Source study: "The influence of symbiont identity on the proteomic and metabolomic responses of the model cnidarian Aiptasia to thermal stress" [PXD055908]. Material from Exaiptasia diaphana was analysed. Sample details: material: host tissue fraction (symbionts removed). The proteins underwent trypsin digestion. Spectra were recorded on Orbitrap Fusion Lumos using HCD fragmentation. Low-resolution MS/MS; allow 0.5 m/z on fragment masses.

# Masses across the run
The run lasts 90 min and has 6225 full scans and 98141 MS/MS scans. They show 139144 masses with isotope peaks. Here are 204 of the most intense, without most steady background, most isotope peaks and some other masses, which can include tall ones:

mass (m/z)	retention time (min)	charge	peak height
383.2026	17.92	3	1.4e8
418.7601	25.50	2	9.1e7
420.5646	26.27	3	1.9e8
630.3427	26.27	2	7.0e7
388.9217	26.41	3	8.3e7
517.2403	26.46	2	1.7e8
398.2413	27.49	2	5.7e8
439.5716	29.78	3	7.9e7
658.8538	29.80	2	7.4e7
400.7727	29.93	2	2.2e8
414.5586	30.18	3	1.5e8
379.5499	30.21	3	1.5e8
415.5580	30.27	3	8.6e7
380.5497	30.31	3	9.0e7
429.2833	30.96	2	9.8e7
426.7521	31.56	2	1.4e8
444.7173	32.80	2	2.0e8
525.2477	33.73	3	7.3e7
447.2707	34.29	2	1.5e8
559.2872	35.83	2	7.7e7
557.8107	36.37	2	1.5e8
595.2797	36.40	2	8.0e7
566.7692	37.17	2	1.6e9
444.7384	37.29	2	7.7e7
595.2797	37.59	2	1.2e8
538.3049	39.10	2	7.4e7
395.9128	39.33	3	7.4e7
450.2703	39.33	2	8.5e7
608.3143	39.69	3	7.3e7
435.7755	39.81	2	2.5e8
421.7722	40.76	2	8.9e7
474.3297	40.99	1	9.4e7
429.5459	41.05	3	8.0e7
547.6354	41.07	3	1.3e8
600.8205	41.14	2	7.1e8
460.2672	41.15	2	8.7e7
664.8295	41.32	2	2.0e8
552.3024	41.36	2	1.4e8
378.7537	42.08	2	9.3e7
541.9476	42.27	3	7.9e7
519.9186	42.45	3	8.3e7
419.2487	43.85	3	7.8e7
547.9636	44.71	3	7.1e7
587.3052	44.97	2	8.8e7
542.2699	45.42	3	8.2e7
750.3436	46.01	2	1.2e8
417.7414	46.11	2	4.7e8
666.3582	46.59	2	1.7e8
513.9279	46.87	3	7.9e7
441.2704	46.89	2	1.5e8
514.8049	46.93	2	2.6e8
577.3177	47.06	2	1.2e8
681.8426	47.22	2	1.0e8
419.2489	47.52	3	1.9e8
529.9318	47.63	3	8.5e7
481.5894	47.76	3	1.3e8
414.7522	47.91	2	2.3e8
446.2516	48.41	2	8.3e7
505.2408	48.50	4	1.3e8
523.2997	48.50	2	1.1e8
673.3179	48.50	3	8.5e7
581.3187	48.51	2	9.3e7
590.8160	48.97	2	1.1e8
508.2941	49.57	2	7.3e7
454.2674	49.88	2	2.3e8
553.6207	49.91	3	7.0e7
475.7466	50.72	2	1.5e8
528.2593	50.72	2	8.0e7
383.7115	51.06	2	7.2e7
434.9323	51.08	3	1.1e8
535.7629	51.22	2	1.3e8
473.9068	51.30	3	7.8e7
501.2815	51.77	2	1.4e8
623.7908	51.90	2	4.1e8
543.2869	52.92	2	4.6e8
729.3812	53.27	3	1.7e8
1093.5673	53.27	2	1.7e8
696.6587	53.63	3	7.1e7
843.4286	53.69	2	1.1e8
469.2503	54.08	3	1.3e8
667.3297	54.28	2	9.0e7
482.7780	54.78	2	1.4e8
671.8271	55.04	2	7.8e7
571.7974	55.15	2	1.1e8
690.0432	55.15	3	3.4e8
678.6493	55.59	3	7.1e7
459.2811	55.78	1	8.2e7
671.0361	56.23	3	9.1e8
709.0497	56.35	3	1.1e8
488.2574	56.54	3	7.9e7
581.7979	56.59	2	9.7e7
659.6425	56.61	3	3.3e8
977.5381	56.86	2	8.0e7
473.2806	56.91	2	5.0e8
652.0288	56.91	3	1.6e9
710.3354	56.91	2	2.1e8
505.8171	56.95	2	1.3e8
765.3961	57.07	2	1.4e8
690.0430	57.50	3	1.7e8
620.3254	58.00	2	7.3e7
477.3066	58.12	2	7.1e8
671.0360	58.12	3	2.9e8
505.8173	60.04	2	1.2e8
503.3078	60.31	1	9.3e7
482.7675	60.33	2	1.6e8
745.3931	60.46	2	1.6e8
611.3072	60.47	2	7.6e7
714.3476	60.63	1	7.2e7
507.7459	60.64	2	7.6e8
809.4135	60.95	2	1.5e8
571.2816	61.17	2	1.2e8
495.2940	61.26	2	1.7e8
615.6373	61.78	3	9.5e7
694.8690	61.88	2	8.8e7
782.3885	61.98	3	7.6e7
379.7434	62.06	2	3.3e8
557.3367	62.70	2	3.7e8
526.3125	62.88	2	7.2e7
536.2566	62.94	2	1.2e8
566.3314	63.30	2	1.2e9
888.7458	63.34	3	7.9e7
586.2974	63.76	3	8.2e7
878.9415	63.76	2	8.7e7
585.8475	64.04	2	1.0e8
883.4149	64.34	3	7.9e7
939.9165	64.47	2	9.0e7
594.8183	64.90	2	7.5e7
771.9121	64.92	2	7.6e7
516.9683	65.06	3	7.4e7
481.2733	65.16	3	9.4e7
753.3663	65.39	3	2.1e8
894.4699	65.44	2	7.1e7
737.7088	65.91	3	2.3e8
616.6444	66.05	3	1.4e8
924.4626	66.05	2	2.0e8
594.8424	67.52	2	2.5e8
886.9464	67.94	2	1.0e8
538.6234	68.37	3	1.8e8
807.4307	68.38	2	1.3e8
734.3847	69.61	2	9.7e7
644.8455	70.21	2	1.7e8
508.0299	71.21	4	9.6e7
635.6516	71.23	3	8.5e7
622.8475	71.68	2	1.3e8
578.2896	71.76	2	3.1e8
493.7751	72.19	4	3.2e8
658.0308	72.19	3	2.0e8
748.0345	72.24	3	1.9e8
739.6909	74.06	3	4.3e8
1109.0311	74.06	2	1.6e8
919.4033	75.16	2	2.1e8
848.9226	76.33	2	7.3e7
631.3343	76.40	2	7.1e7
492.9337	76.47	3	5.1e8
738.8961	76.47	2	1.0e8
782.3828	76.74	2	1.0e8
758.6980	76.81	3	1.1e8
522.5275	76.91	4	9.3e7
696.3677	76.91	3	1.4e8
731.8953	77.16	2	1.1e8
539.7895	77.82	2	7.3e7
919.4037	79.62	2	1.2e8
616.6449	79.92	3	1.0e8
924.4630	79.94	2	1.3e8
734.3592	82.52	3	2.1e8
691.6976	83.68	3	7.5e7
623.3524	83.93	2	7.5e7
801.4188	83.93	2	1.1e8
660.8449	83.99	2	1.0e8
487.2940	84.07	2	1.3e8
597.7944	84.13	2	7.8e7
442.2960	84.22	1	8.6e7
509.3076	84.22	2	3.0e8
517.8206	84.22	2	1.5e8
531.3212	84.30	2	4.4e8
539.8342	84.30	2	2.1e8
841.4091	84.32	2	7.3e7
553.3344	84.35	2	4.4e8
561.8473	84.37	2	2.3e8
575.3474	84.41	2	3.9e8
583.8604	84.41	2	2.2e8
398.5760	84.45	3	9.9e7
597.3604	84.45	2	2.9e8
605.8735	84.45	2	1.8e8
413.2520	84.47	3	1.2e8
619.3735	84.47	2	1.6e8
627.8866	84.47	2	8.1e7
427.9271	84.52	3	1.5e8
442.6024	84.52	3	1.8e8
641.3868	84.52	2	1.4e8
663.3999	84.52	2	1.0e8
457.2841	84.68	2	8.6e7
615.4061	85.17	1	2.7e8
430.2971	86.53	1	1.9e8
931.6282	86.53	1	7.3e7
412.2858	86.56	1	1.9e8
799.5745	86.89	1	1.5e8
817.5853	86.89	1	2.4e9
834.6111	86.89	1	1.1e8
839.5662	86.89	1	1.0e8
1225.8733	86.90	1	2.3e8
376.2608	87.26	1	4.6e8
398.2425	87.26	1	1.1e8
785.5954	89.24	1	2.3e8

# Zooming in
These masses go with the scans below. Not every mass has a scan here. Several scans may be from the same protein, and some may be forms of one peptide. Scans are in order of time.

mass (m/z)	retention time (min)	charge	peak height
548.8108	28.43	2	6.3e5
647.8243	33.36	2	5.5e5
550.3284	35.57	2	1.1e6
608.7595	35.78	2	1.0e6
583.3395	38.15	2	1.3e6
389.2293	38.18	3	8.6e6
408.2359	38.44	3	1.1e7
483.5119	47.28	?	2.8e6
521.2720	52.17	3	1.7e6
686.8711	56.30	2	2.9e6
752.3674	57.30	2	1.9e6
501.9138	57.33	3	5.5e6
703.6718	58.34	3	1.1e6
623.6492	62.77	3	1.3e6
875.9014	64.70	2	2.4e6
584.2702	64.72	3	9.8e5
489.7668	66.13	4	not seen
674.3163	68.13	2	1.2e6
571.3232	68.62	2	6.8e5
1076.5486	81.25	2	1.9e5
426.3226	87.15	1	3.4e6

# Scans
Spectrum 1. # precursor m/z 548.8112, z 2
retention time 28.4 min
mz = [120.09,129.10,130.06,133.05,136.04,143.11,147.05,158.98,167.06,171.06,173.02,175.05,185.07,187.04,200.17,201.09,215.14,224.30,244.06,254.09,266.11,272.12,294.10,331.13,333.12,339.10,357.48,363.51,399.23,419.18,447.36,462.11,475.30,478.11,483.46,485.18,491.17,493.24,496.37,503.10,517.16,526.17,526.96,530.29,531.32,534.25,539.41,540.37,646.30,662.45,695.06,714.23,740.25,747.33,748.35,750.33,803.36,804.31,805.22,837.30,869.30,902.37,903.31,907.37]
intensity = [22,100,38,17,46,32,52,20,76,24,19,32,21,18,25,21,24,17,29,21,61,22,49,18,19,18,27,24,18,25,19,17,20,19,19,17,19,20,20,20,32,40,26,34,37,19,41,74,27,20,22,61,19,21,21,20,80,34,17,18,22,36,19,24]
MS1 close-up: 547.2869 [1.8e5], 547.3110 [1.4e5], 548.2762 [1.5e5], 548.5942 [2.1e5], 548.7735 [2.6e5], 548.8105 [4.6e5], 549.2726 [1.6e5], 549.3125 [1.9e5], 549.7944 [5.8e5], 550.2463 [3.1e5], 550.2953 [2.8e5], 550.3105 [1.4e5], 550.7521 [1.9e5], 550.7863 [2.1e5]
Proposed peptides: {"H(cam)VAQSVASLK": "85%"}
From: D-3-phosphoglycerate dehydrogenase (A0A913Y8B4)
Peak labels: y1-H2O 129.10, y1 147.05, a1 167.06, a2 266.11, b2 294.10, b4 493.24, y5 517.16, prec-H2O(2+) 539.41, b7 750.33, y8 803.36, y8 M+1 804.31, b8 837.30, y9 902.37, y9 M+1 903.31

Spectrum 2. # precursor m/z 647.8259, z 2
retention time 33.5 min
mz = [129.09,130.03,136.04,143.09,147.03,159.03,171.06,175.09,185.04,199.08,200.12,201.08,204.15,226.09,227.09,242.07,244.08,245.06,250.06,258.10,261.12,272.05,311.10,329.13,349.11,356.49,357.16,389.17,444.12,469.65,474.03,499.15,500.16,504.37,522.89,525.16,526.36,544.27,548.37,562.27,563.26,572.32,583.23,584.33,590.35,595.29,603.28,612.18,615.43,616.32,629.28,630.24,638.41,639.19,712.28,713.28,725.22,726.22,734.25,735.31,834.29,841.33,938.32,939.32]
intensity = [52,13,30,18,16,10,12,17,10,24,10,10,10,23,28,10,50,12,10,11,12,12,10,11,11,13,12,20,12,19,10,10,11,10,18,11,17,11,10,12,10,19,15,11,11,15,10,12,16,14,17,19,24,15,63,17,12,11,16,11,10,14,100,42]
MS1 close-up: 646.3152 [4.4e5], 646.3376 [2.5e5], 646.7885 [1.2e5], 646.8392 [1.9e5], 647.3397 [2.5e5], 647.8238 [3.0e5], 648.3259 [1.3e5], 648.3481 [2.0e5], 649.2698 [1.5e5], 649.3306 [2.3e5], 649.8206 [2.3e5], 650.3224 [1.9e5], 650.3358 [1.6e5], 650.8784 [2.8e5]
Proposed peptides: {"ENLPEPASQGPR": "99%"}
From: UBL3-like ubiquitin domain-containing protein (A0A913XJ19)
Peak labels: y1 175.09, b2-H2O 226.09, b2-NH3 227.09, b2 244.08, y2 272.05, y3-H2O 311.10, y3 or a3 329.13, b3 357.16, y5 544.27, b5 583.23, y6 615.43, y7 712.28, y7 M+1 713.28, b7-NH3 734.25, y8 841.33, y9 938.32, y9 M+1 939.32

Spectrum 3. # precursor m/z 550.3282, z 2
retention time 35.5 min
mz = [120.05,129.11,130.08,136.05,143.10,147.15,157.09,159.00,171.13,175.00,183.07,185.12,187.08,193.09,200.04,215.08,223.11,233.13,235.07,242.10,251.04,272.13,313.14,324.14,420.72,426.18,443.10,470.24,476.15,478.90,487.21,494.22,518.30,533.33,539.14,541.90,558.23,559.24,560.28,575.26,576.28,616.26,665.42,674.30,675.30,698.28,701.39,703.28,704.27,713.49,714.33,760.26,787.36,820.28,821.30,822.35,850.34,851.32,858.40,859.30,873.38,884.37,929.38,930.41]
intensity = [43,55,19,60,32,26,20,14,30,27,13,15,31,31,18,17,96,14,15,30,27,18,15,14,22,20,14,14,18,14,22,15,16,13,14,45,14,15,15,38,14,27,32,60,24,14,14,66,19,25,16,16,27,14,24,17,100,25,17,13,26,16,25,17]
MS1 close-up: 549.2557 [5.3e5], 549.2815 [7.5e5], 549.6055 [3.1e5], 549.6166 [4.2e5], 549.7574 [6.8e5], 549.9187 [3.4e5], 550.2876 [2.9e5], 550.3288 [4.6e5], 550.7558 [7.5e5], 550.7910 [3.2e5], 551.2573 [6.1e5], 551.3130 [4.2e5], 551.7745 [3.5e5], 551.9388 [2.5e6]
Proposed peptides: {"VAAALVGGNVTK": "99%"}
From: D-3-phosphoglycerate dehydrogenase (A0A913Y8B4)
Peak labels: y1-H2O 129.11, a2 143.10, y1 147.15, b2 171.13, b3 242.10, b4 313.14, b5 426.18, y5 518.30, y6-NH3 558.23, y6 575.26, y6 M+1 576.28, y7 674.30, y7 M+1 675.30, y8 787.36, y9 858.40, y10 929.38, y10 M+1 930.41

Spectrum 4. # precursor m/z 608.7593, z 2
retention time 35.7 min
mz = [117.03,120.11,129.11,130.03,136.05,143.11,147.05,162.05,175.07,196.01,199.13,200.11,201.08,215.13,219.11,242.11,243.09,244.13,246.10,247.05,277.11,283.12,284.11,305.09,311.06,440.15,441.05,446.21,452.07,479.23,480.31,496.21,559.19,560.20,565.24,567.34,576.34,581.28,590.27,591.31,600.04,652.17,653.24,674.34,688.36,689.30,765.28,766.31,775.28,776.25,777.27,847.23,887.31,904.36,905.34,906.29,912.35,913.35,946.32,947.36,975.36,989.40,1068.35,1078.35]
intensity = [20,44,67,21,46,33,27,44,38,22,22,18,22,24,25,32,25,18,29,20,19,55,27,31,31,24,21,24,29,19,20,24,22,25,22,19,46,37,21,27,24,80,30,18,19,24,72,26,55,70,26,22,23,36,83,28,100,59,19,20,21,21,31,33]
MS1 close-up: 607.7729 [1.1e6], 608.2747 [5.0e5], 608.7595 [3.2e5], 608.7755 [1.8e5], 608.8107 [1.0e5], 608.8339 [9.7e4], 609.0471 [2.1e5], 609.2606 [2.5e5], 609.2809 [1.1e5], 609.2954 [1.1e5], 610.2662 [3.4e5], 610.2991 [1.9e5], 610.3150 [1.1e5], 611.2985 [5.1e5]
Proposed peptides: {"(cam)-SC(cam)FISTC(cam)ER": "85%"}
From: B box-type domain-containing protein (A0A913Y015)
Peak labels: a1 117.03, immonium F 120.11, y1 175.07, a2 277.11, y4(2+) 283.12, b2 305.09, b3 452.07, y4 or b4 565.24, y5 652.17, y5 M+1 653.24, y6 765.28, y6 M+1 766.31, y7 912.35

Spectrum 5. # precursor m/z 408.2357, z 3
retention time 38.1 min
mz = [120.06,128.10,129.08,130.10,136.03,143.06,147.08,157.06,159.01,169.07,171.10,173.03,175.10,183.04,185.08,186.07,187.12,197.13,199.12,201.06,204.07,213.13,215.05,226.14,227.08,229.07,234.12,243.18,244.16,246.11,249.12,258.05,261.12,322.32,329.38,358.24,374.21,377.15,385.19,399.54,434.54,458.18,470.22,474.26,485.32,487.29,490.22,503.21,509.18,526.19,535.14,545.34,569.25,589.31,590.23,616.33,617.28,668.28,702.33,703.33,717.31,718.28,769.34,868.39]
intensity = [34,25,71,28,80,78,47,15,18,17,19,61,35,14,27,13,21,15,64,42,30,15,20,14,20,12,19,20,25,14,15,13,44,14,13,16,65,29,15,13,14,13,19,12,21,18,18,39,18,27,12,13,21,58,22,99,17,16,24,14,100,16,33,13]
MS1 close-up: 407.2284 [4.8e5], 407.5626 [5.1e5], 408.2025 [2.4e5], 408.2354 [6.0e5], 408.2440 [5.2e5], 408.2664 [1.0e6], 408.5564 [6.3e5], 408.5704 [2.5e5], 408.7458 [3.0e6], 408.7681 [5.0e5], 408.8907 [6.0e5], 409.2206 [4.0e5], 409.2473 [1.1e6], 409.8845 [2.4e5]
Proposed peptides: {"GISPVTVVTH(cam)R": "35%", "GLSPVTVVTH(cam)R": "35%"}
From: a variant or close relative of B box-type domain-containing protein (A0A913Y015), if the peptide is right
Peak labels (first sequence): a2 143.06, y1-H2O 157.06, b2 171.10, y1 175.10, b3 258.05, y6(2+) 385.19, y3 470.22, y4 569.25, y5 668.28, y6 769.34, y7 868.39

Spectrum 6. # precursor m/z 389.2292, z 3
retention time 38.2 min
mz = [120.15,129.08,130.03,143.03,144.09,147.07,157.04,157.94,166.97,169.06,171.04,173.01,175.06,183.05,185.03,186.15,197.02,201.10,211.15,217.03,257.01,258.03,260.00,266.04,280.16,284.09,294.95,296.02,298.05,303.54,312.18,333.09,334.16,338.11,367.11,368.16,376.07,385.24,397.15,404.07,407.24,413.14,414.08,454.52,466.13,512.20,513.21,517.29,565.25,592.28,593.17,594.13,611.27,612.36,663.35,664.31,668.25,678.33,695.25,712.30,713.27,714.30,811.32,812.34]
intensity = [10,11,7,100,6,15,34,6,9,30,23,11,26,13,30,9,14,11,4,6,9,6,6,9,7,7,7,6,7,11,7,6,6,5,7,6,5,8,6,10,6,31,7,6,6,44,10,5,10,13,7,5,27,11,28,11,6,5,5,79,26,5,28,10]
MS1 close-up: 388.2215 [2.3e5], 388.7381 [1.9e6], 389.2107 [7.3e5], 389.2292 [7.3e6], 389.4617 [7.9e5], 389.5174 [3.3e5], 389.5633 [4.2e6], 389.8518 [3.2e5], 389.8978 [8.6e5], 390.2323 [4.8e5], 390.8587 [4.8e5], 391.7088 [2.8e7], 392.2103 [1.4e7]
Proposed peptides: {"GISPVTVVTHR": "95%"}
From: a variant or close relative of B box-type domain-containing protein (A0A913Y015)
Peak labels: a2 143.03, y1-H2O 157.04, b2 171.04, y1 175.06, y8(3+) 303.54, y2 312.18, y3 413.14, y3 M+1 414.08, y4 512.20, y4 M+1 513.21, y5 611.27, y5 M+1 612.36, y6 712.30, y6 M+1 713.27, y7 811.32, y7 M+1 812.34

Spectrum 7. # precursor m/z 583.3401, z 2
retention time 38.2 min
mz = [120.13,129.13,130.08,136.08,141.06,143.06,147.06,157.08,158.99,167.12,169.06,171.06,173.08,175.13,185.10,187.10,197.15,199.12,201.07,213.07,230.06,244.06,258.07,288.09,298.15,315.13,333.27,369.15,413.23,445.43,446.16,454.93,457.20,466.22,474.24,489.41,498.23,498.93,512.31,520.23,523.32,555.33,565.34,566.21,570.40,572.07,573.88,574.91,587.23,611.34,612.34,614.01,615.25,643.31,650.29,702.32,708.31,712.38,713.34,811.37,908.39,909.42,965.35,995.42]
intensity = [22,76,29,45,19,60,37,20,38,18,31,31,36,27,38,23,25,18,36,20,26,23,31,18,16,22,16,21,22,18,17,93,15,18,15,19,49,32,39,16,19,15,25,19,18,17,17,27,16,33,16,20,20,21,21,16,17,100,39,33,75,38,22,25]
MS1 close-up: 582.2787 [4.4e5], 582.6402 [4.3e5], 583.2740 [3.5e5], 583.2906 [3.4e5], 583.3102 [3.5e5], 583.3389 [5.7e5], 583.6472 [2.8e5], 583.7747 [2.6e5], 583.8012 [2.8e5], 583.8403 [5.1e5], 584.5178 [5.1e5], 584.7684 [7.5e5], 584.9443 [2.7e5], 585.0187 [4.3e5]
The same neutral mass as scan 6, at another charge and at about the same time. Shared peaks include that scan's b2, y1, y3, y4, y5, y6 and y7.
Proposed peptides: {"GISPVTVVTHR": "95%"}
From: a variant or close relative of B box-type domain-containing protein (A0A913Y015)
Peak labels: a2 143.06, y1-H2O 157.08, b2 171.06, y1 175.13, a3 230.06, b3 258.07, y3 413.23, y8(2+) 454.93, y9(2+) 498.23, y4 512.31, b6 555.33, y5 611.34, y5 M+1 612.34, y6 712.38, y6 M+1 713.34, y7 811.37, y8 908.39, y8 M+1 909.42, y9 995.42

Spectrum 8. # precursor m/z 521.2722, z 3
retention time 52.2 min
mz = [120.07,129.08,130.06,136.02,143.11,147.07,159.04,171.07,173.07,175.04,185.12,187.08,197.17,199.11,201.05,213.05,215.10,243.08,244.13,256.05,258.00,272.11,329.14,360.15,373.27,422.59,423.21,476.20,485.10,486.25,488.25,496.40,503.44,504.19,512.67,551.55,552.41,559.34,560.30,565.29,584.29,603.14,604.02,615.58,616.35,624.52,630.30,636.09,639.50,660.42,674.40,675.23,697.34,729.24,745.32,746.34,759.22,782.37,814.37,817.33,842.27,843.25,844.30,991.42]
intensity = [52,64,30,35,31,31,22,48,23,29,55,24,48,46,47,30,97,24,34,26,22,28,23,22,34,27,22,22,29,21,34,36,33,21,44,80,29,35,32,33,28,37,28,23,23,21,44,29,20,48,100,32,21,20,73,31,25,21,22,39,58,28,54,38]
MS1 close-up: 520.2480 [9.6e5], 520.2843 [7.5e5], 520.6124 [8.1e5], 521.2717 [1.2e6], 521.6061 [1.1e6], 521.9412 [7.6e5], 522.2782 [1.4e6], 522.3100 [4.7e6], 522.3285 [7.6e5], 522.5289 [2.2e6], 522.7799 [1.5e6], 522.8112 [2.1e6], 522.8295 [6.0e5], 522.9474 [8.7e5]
Proposed peptides: {"EIAEQFVDAAQGKR": "99%"}
From: D-3-phosphoglycerate dehydrogenase (A0A913Y8B4)
Peak labels: immonium F 120.07, y1 175.04, a2 215.10, b2 243.08, y3 360.15, y7(2+) 373.27, y8(2+) 422.59, y4 488.25, y9(2+) 496.40, y5 559.34, y6 630.30, y12(2+) 660.42, y7 745.32, y7 M+1 746.34, b7 817.33, y8 844.30, y9 991.42

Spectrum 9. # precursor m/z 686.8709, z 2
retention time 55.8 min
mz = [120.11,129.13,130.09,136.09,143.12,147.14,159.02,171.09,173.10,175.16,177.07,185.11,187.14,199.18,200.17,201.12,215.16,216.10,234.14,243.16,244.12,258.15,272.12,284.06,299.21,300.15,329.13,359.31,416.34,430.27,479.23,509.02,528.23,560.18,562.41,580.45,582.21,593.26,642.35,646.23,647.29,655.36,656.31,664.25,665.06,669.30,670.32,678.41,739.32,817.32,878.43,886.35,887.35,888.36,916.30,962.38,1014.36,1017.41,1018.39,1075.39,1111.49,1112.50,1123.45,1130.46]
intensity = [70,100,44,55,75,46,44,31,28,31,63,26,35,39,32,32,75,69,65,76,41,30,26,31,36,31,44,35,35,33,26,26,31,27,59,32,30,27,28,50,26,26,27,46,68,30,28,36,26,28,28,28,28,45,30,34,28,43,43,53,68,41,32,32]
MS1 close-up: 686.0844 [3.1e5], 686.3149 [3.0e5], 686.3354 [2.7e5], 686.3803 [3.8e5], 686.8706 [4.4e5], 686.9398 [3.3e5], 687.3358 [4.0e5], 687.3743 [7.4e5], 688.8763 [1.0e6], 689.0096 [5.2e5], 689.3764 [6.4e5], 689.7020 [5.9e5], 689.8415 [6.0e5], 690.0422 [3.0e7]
Proposed peptides: {"EILEANGITADVK": "98%"}
From: D-3-phosphoglycerate dehydrogenase (A0A913Y8B4)
Peak labels: y1 147.14, a2 215.16, b2 243.16, y10(2+) 509.02, a6 642.35, y6 646.23, y6 M+1 647.29, y8 817.32, y9 888.36, y10 1017.41, y11 1130.46

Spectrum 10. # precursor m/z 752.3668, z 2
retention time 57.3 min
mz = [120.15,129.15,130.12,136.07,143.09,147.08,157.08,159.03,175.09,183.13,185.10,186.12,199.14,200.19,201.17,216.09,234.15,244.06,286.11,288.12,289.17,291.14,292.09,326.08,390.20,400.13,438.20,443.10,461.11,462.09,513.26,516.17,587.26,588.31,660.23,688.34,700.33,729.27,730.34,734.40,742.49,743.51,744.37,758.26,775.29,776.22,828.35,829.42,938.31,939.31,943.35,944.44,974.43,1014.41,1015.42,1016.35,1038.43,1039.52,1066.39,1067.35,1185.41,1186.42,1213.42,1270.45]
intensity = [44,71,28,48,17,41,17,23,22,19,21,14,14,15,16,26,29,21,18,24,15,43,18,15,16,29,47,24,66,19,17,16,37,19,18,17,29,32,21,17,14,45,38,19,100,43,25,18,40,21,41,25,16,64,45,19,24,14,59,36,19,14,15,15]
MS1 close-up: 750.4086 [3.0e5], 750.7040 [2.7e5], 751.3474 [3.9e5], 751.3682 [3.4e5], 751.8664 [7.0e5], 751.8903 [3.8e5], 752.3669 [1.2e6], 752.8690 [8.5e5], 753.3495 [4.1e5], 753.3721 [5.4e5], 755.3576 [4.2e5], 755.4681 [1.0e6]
Proposed peptides: {"RQDLFDYQFGSK": "99%"}
From: B box-type domain-containing protein (A0A913Y015)
Peak labels: immonium F 120.15, a1 129.15, immonium Y 136.07, y1 147.08, y2-H2O 216.09, y2 234.15, y3 291.14, b3 400.13, y4 438.20, b4 513.26, b5 660.23, y6 729.27, prec-H2O(2+) 743.51, b6-NH3 758.26, b6 775.29, b6 M+1 776.22, b7 938.31, b7 M+1 939.31, a8 1038.43, b8 1066.39, b8 M+1 1067.35, b9 1213.42, b10 1270.45

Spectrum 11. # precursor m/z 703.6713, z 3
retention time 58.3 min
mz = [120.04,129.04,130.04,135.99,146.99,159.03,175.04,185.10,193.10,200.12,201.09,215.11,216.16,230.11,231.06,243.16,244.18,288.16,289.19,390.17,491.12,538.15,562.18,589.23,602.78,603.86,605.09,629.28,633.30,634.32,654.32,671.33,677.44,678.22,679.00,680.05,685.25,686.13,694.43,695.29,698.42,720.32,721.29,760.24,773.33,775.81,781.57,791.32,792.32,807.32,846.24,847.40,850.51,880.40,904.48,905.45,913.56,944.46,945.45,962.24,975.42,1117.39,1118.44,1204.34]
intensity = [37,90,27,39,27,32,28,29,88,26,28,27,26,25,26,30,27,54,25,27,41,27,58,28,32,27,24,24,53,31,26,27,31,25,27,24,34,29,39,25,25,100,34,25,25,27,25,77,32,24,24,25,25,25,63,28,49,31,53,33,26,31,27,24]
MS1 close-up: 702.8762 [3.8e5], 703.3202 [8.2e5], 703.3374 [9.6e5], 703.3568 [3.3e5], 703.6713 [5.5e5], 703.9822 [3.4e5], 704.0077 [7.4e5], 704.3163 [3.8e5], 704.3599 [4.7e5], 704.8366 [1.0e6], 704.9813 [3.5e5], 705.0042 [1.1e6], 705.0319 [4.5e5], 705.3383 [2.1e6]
Proposed peptides: {"TQKEC(cam)EDALELASAATGASR selected as M+1": "99%"}
From: B box-type domain-containing protein (A0A913Y015)
Peak labels: y1 175.04, b2 230.11, y4 390.17, y5 491.12, b9(2+) 538.15, y6 562.18, b10(2+) 602.78, b5-H2O 629.28, y7 633.30, y8 720.32, y8 M+1 721.29, y9-H2O 773.33, y9 791.32, y9 M+1 792.32, y10 904.48, y10 M+1 905.45, b8 962.24, b10 1204.34

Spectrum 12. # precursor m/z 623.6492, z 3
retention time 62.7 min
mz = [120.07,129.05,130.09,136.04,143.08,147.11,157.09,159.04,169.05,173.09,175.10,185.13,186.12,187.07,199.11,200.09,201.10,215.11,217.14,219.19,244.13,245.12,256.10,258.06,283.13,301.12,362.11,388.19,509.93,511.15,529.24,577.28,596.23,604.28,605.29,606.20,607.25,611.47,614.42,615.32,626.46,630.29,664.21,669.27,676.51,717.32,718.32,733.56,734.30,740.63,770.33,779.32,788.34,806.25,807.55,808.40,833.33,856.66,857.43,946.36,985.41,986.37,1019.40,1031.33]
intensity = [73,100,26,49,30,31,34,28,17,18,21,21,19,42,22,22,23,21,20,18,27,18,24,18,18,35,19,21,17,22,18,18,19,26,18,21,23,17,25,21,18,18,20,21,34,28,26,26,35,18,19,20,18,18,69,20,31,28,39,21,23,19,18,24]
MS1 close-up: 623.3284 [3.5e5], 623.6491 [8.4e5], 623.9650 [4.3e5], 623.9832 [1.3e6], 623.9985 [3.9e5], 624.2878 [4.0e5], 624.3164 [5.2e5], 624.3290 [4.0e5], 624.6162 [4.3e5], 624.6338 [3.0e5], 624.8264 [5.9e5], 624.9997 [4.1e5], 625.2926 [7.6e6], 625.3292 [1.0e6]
Proposed peptides: {"GVVFDVSEEKDLYSPGK": "99%"}
From: Cytochrome b5 heme-binding domain-containing protein (A0A913WSQ5)
Peak labels: immonium F 120.07, a2 or y1-H2O 129.05, immonium Y 136.04, y1 147.11, b2 157.09, y2-NH3 187.07, b3 256.10, y3-H2O 283.13, y3 301.12, y4 388.19, y6 664.21, y12(2+) 676.51, y13(2+) 734.30, y7 779.32, y14(2+) 807.55, b8 or b15(2+) 833.33, y9-NH3 1019.40

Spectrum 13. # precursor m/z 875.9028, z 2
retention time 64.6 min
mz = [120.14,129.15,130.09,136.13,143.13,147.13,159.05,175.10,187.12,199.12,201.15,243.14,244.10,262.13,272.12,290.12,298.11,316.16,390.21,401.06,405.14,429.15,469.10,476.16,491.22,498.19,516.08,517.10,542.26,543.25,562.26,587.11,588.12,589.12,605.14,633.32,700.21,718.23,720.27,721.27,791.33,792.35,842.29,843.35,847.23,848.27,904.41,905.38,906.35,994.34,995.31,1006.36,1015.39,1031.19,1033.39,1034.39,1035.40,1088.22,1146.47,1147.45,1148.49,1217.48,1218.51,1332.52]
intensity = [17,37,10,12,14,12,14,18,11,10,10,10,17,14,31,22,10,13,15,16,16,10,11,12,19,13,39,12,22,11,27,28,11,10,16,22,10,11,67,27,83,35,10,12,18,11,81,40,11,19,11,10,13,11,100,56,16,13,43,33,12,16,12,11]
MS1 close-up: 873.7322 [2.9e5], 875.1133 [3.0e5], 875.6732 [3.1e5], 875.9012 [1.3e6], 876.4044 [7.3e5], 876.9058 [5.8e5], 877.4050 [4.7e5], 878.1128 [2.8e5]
Proposed peptides: {"EC(cam)EDALELASAATGASR": "99%"}
From: B box-type domain-containing protein (A0A913Y015)
Peak labels: y1 175.10, y2-H2O 244.10, y2 262.13, b2-H2O 272.12, b2 290.12, y3-NH3 316.16, y4 390.21, b3-H2O 401.06, y5 491.22, b4-H2O 516.08, b4-H2O M+1 517.10, y6 562.26, b5-H2O 587.11, b5-H2O M+1 588.12, b5 605.14, y7 633.32, b6-H2O 700.21, b6 718.23, y8 720.27, y8 M+1 721.27, y9 791.33, y9 M+1 792.35, b7 847.23, b7 M+1 848.27, y10 904.41, y10 M+1 905.38, y11 1033.39, y11 M+1 1034.39, y12 1146.47, y12 M+1 1147.45, y13 1217.48, y13 M+1 1218.51, y14 1332.52

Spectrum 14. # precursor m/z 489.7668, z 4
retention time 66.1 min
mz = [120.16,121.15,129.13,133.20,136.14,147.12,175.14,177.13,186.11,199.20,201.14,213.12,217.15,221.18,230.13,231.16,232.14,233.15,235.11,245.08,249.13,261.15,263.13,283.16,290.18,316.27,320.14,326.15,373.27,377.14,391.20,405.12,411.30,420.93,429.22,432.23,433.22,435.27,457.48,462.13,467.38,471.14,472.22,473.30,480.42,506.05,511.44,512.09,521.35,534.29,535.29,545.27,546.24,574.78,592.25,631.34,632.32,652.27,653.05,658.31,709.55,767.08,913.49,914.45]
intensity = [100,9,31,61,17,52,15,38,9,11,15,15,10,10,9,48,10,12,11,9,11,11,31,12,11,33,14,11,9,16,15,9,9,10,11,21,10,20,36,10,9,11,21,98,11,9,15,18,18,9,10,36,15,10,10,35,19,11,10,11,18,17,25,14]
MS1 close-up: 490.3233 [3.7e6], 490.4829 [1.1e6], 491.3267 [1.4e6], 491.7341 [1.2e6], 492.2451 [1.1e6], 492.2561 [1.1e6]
Proposed peptides: {"EFFDNYVKPGKPVLFR": "99%"}
From: JmjC domain-containing protein (A0A913Y8T0)
Peak labels: immonium F 120.16, immonium Y 136.14, y1 175.14, a2 249.13, y5(2+) 316.27, y3 435.27, y8(2+) 457.48, y12(3+) 473.30, y9(2+) 521.35, y4 534.29, y5 631.34, y5 M+1 632.32, y11(2+) 652.27, y12(2+) 709.55, y13(2+) 767.08, y8 913.49, y8 M+1 914.45

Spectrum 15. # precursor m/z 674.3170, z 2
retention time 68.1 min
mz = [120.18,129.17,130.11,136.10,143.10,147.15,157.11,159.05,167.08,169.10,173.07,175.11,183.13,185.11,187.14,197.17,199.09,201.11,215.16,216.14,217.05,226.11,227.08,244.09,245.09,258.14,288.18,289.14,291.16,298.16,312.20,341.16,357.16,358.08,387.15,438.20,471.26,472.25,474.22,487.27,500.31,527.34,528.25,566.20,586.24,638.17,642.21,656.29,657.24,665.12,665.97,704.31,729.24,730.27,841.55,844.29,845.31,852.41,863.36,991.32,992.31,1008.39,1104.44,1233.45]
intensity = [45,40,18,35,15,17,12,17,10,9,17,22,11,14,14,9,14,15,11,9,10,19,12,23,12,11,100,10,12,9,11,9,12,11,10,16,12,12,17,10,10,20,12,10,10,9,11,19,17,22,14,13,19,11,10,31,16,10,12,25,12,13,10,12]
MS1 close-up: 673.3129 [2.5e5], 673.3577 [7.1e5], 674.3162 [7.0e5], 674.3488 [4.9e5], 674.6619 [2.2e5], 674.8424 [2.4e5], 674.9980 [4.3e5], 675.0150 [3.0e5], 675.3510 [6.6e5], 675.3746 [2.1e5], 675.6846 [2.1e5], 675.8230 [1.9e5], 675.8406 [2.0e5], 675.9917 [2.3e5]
Compared with scan 10, this peptide measures about 156.10 Da lighter. Recurring here: that scan's y1, y3, y4 and y6. Moved by the same mass: that scan's b3 to 244.09 (b2 here), b4 to 357.16 (b3 here).
Proposed peptides: {"QDLFDYQFGSK": "99%"}
From: B box-type domain-containing protein (A0A913Y015)
Peak labels: immonium F 120.18, y1-H2O 129.17, immonium Y 136.10, y1 147.15, y2-NH3 217.05, b2-H2O 226.11, b2 244.09, y3 291.16, b3 357.16, y4 438.20, b4-NH3 or y8-H2O(2+) 487.27, y5 566.20, prec-H2O(2+) 665.12, y6 729.24, y6 M+1 730.27, y7 844.29, y7 M+1 845.31, y8 991.32, y8 M+1 992.31, y9 1104.44

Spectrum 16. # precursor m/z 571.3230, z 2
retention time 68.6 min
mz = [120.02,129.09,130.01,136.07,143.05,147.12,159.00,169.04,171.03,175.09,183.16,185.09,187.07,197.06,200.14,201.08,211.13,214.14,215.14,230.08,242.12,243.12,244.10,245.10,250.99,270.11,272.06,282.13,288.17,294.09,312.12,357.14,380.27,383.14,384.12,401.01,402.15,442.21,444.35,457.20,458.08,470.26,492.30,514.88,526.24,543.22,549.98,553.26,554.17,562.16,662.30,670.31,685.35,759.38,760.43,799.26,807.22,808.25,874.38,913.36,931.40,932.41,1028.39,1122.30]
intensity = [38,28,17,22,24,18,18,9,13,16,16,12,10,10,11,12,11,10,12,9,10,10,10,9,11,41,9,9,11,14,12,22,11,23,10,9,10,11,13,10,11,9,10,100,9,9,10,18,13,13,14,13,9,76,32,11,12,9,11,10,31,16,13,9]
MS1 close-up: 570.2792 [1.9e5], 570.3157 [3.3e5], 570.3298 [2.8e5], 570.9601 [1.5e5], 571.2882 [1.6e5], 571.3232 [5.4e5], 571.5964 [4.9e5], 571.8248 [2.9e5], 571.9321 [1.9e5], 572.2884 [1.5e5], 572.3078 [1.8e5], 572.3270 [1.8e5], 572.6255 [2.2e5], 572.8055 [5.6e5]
Proposed peptides: {"LPGDPFAGVIR": "99%"}
From: C-type lectin domain-containing protein (A0A913YS19)
Peak labels: immonium F 120.02, y1 175.09, a2 183.16, b2 211.13, y2-H2O 270.11, y2 288.17, y7(2+) 380.27, b4 383.14, y4 444.35, y10(2+) 514.88, prec-H2O(2+) 562.16, y6 662.30, a7 670.31, y7 759.38, y7 M+1 760.43, y8 874.38, y9 931.40, y9 M+1 932.41, y10 1028.39

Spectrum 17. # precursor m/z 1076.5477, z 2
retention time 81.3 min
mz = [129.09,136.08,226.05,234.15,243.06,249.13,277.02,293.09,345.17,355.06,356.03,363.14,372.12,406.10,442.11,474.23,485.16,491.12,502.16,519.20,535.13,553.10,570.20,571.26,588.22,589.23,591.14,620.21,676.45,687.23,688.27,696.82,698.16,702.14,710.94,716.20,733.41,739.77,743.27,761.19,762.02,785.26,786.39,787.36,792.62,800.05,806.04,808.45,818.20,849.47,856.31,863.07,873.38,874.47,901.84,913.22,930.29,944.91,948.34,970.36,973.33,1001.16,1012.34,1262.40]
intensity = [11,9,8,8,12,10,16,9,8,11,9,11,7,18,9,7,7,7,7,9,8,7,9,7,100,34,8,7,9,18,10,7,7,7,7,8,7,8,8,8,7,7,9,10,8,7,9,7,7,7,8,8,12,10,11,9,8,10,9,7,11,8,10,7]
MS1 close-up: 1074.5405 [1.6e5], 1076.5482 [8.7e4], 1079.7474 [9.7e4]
Proposed peptides: {"LYELELEFNQSVVPQESK": "99%"}
From: CS domain-containing protein (A0A913WY00)
Peak labels: y1-H2O 129.09, immonium Y 136.08, y2 234.15, a2 249.13, b2 277.02, y3-H2O 345.17, y3 363.14, b3 406.10, y4-NH3 474.23, y4 491.12, b4-NH3 502.16, b4 519.20, y5-H2O 570.20, y5 588.22, y5 M+1 589.23, a5 620.21, y6 687.23, y6 M+1 688.27, a6 733.41, b6-H2O 743.27, b6 761.19, y7 786.39, y14-H2O(2+) 808.45, y8-NH3 856.31, y8 873.38

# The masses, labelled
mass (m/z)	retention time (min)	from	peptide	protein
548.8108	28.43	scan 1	H(cam)VAQSVASLK	D-3-phosphoglycerate dehydrogenase (A0A913Y8B4)
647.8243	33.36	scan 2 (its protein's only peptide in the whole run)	ENLPEPASQGPR	UBL3-like ubiquitin domain-containing protein (A0A913XJ19) (rests on one peptide)
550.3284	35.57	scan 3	VAAALVGGNVTK	D-3-phosphoglycerate dehydrogenase (A0A913Y8B4)
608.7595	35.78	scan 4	(cam)-SC(cam)FISTC(cam)ER	B box-type domain-containing protein (A0A913Y015)
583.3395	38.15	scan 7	GISPVTVVTHR	a variant or close relative of B box-type domain-containing protein (A0A913Y015)
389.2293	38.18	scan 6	GISPVTVVTHR	a variant or close relative of B box-type domain-containing protein (A0A913Y015)
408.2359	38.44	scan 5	GISPVTVVTH(cam)R (only a guess)	a variant or close relative of B box-type domain-containing protein (A0A913Y015), if the peptide is right
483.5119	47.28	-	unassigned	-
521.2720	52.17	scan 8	EIAEQFVDAAQGKR	D-3-phosphoglycerate dehydrogenase (A0A913Y8B4)
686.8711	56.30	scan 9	EILEANGITADVK	D-3-phosphoglycerate dehydrogenase (A0A913Y8B4)
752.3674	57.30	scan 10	RQDLFDYQFGSK	B box-type domain-containing protein (A0A913Y015)
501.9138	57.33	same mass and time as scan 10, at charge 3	RQDLFDYQFGSK	B box-type domain-containing protein (A0A913Y015)
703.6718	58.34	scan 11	TQKEC(cam)EDALELASAATGASR selected as M+1	B box-type domain-containing protein (A0A913Y015)
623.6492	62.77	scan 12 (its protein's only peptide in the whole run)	GVVFDVSEEKDLYSPGK	Cytochrome b5 heme-binding domain-containing protein (A0A913WSQ5) (rests on one peptide)
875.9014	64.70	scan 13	EC(cam)EDALELASAATGASR	B box-type domain-containing protein (A0A913Y015)
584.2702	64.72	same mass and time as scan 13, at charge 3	EC(cam)EDALELASAATGASR	B box-type domain-containing protein (A0A913Y015)
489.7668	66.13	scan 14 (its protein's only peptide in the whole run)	EFFDNYVKPGKPVLFR	JmjC domain-containing protein (A0A913Y8T0) (rests on one peptide)
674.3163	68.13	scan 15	QDLFDYQFGSK	B box-type domain-containing protein (A0A913Y015)
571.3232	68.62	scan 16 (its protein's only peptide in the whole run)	LPGDPFAGVIR	C-type lectin domain-containing protein (A0A913YS19) (rests on one peptide)
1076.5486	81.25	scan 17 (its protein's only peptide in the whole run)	LYELELEFNQSVVPQESK	CS domain-containing protein (A0A913WY00) (rests on one peptide)
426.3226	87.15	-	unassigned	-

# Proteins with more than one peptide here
- Scans 1, 3, 8 and 9: 4 peptides of D-3-phosphoglycerate dehydrogenase (A0A913Y8B4). These scans cover residues 22-34, 121-130, 301-314 and 344-355 of its 520 residues.
- Scans 4, 6, 7, 10, 11, 13 and 15: 6 peptides of B box-type domain-containing protein (A0A913Y015) or of its close relatives. Scan 5 may belong here too.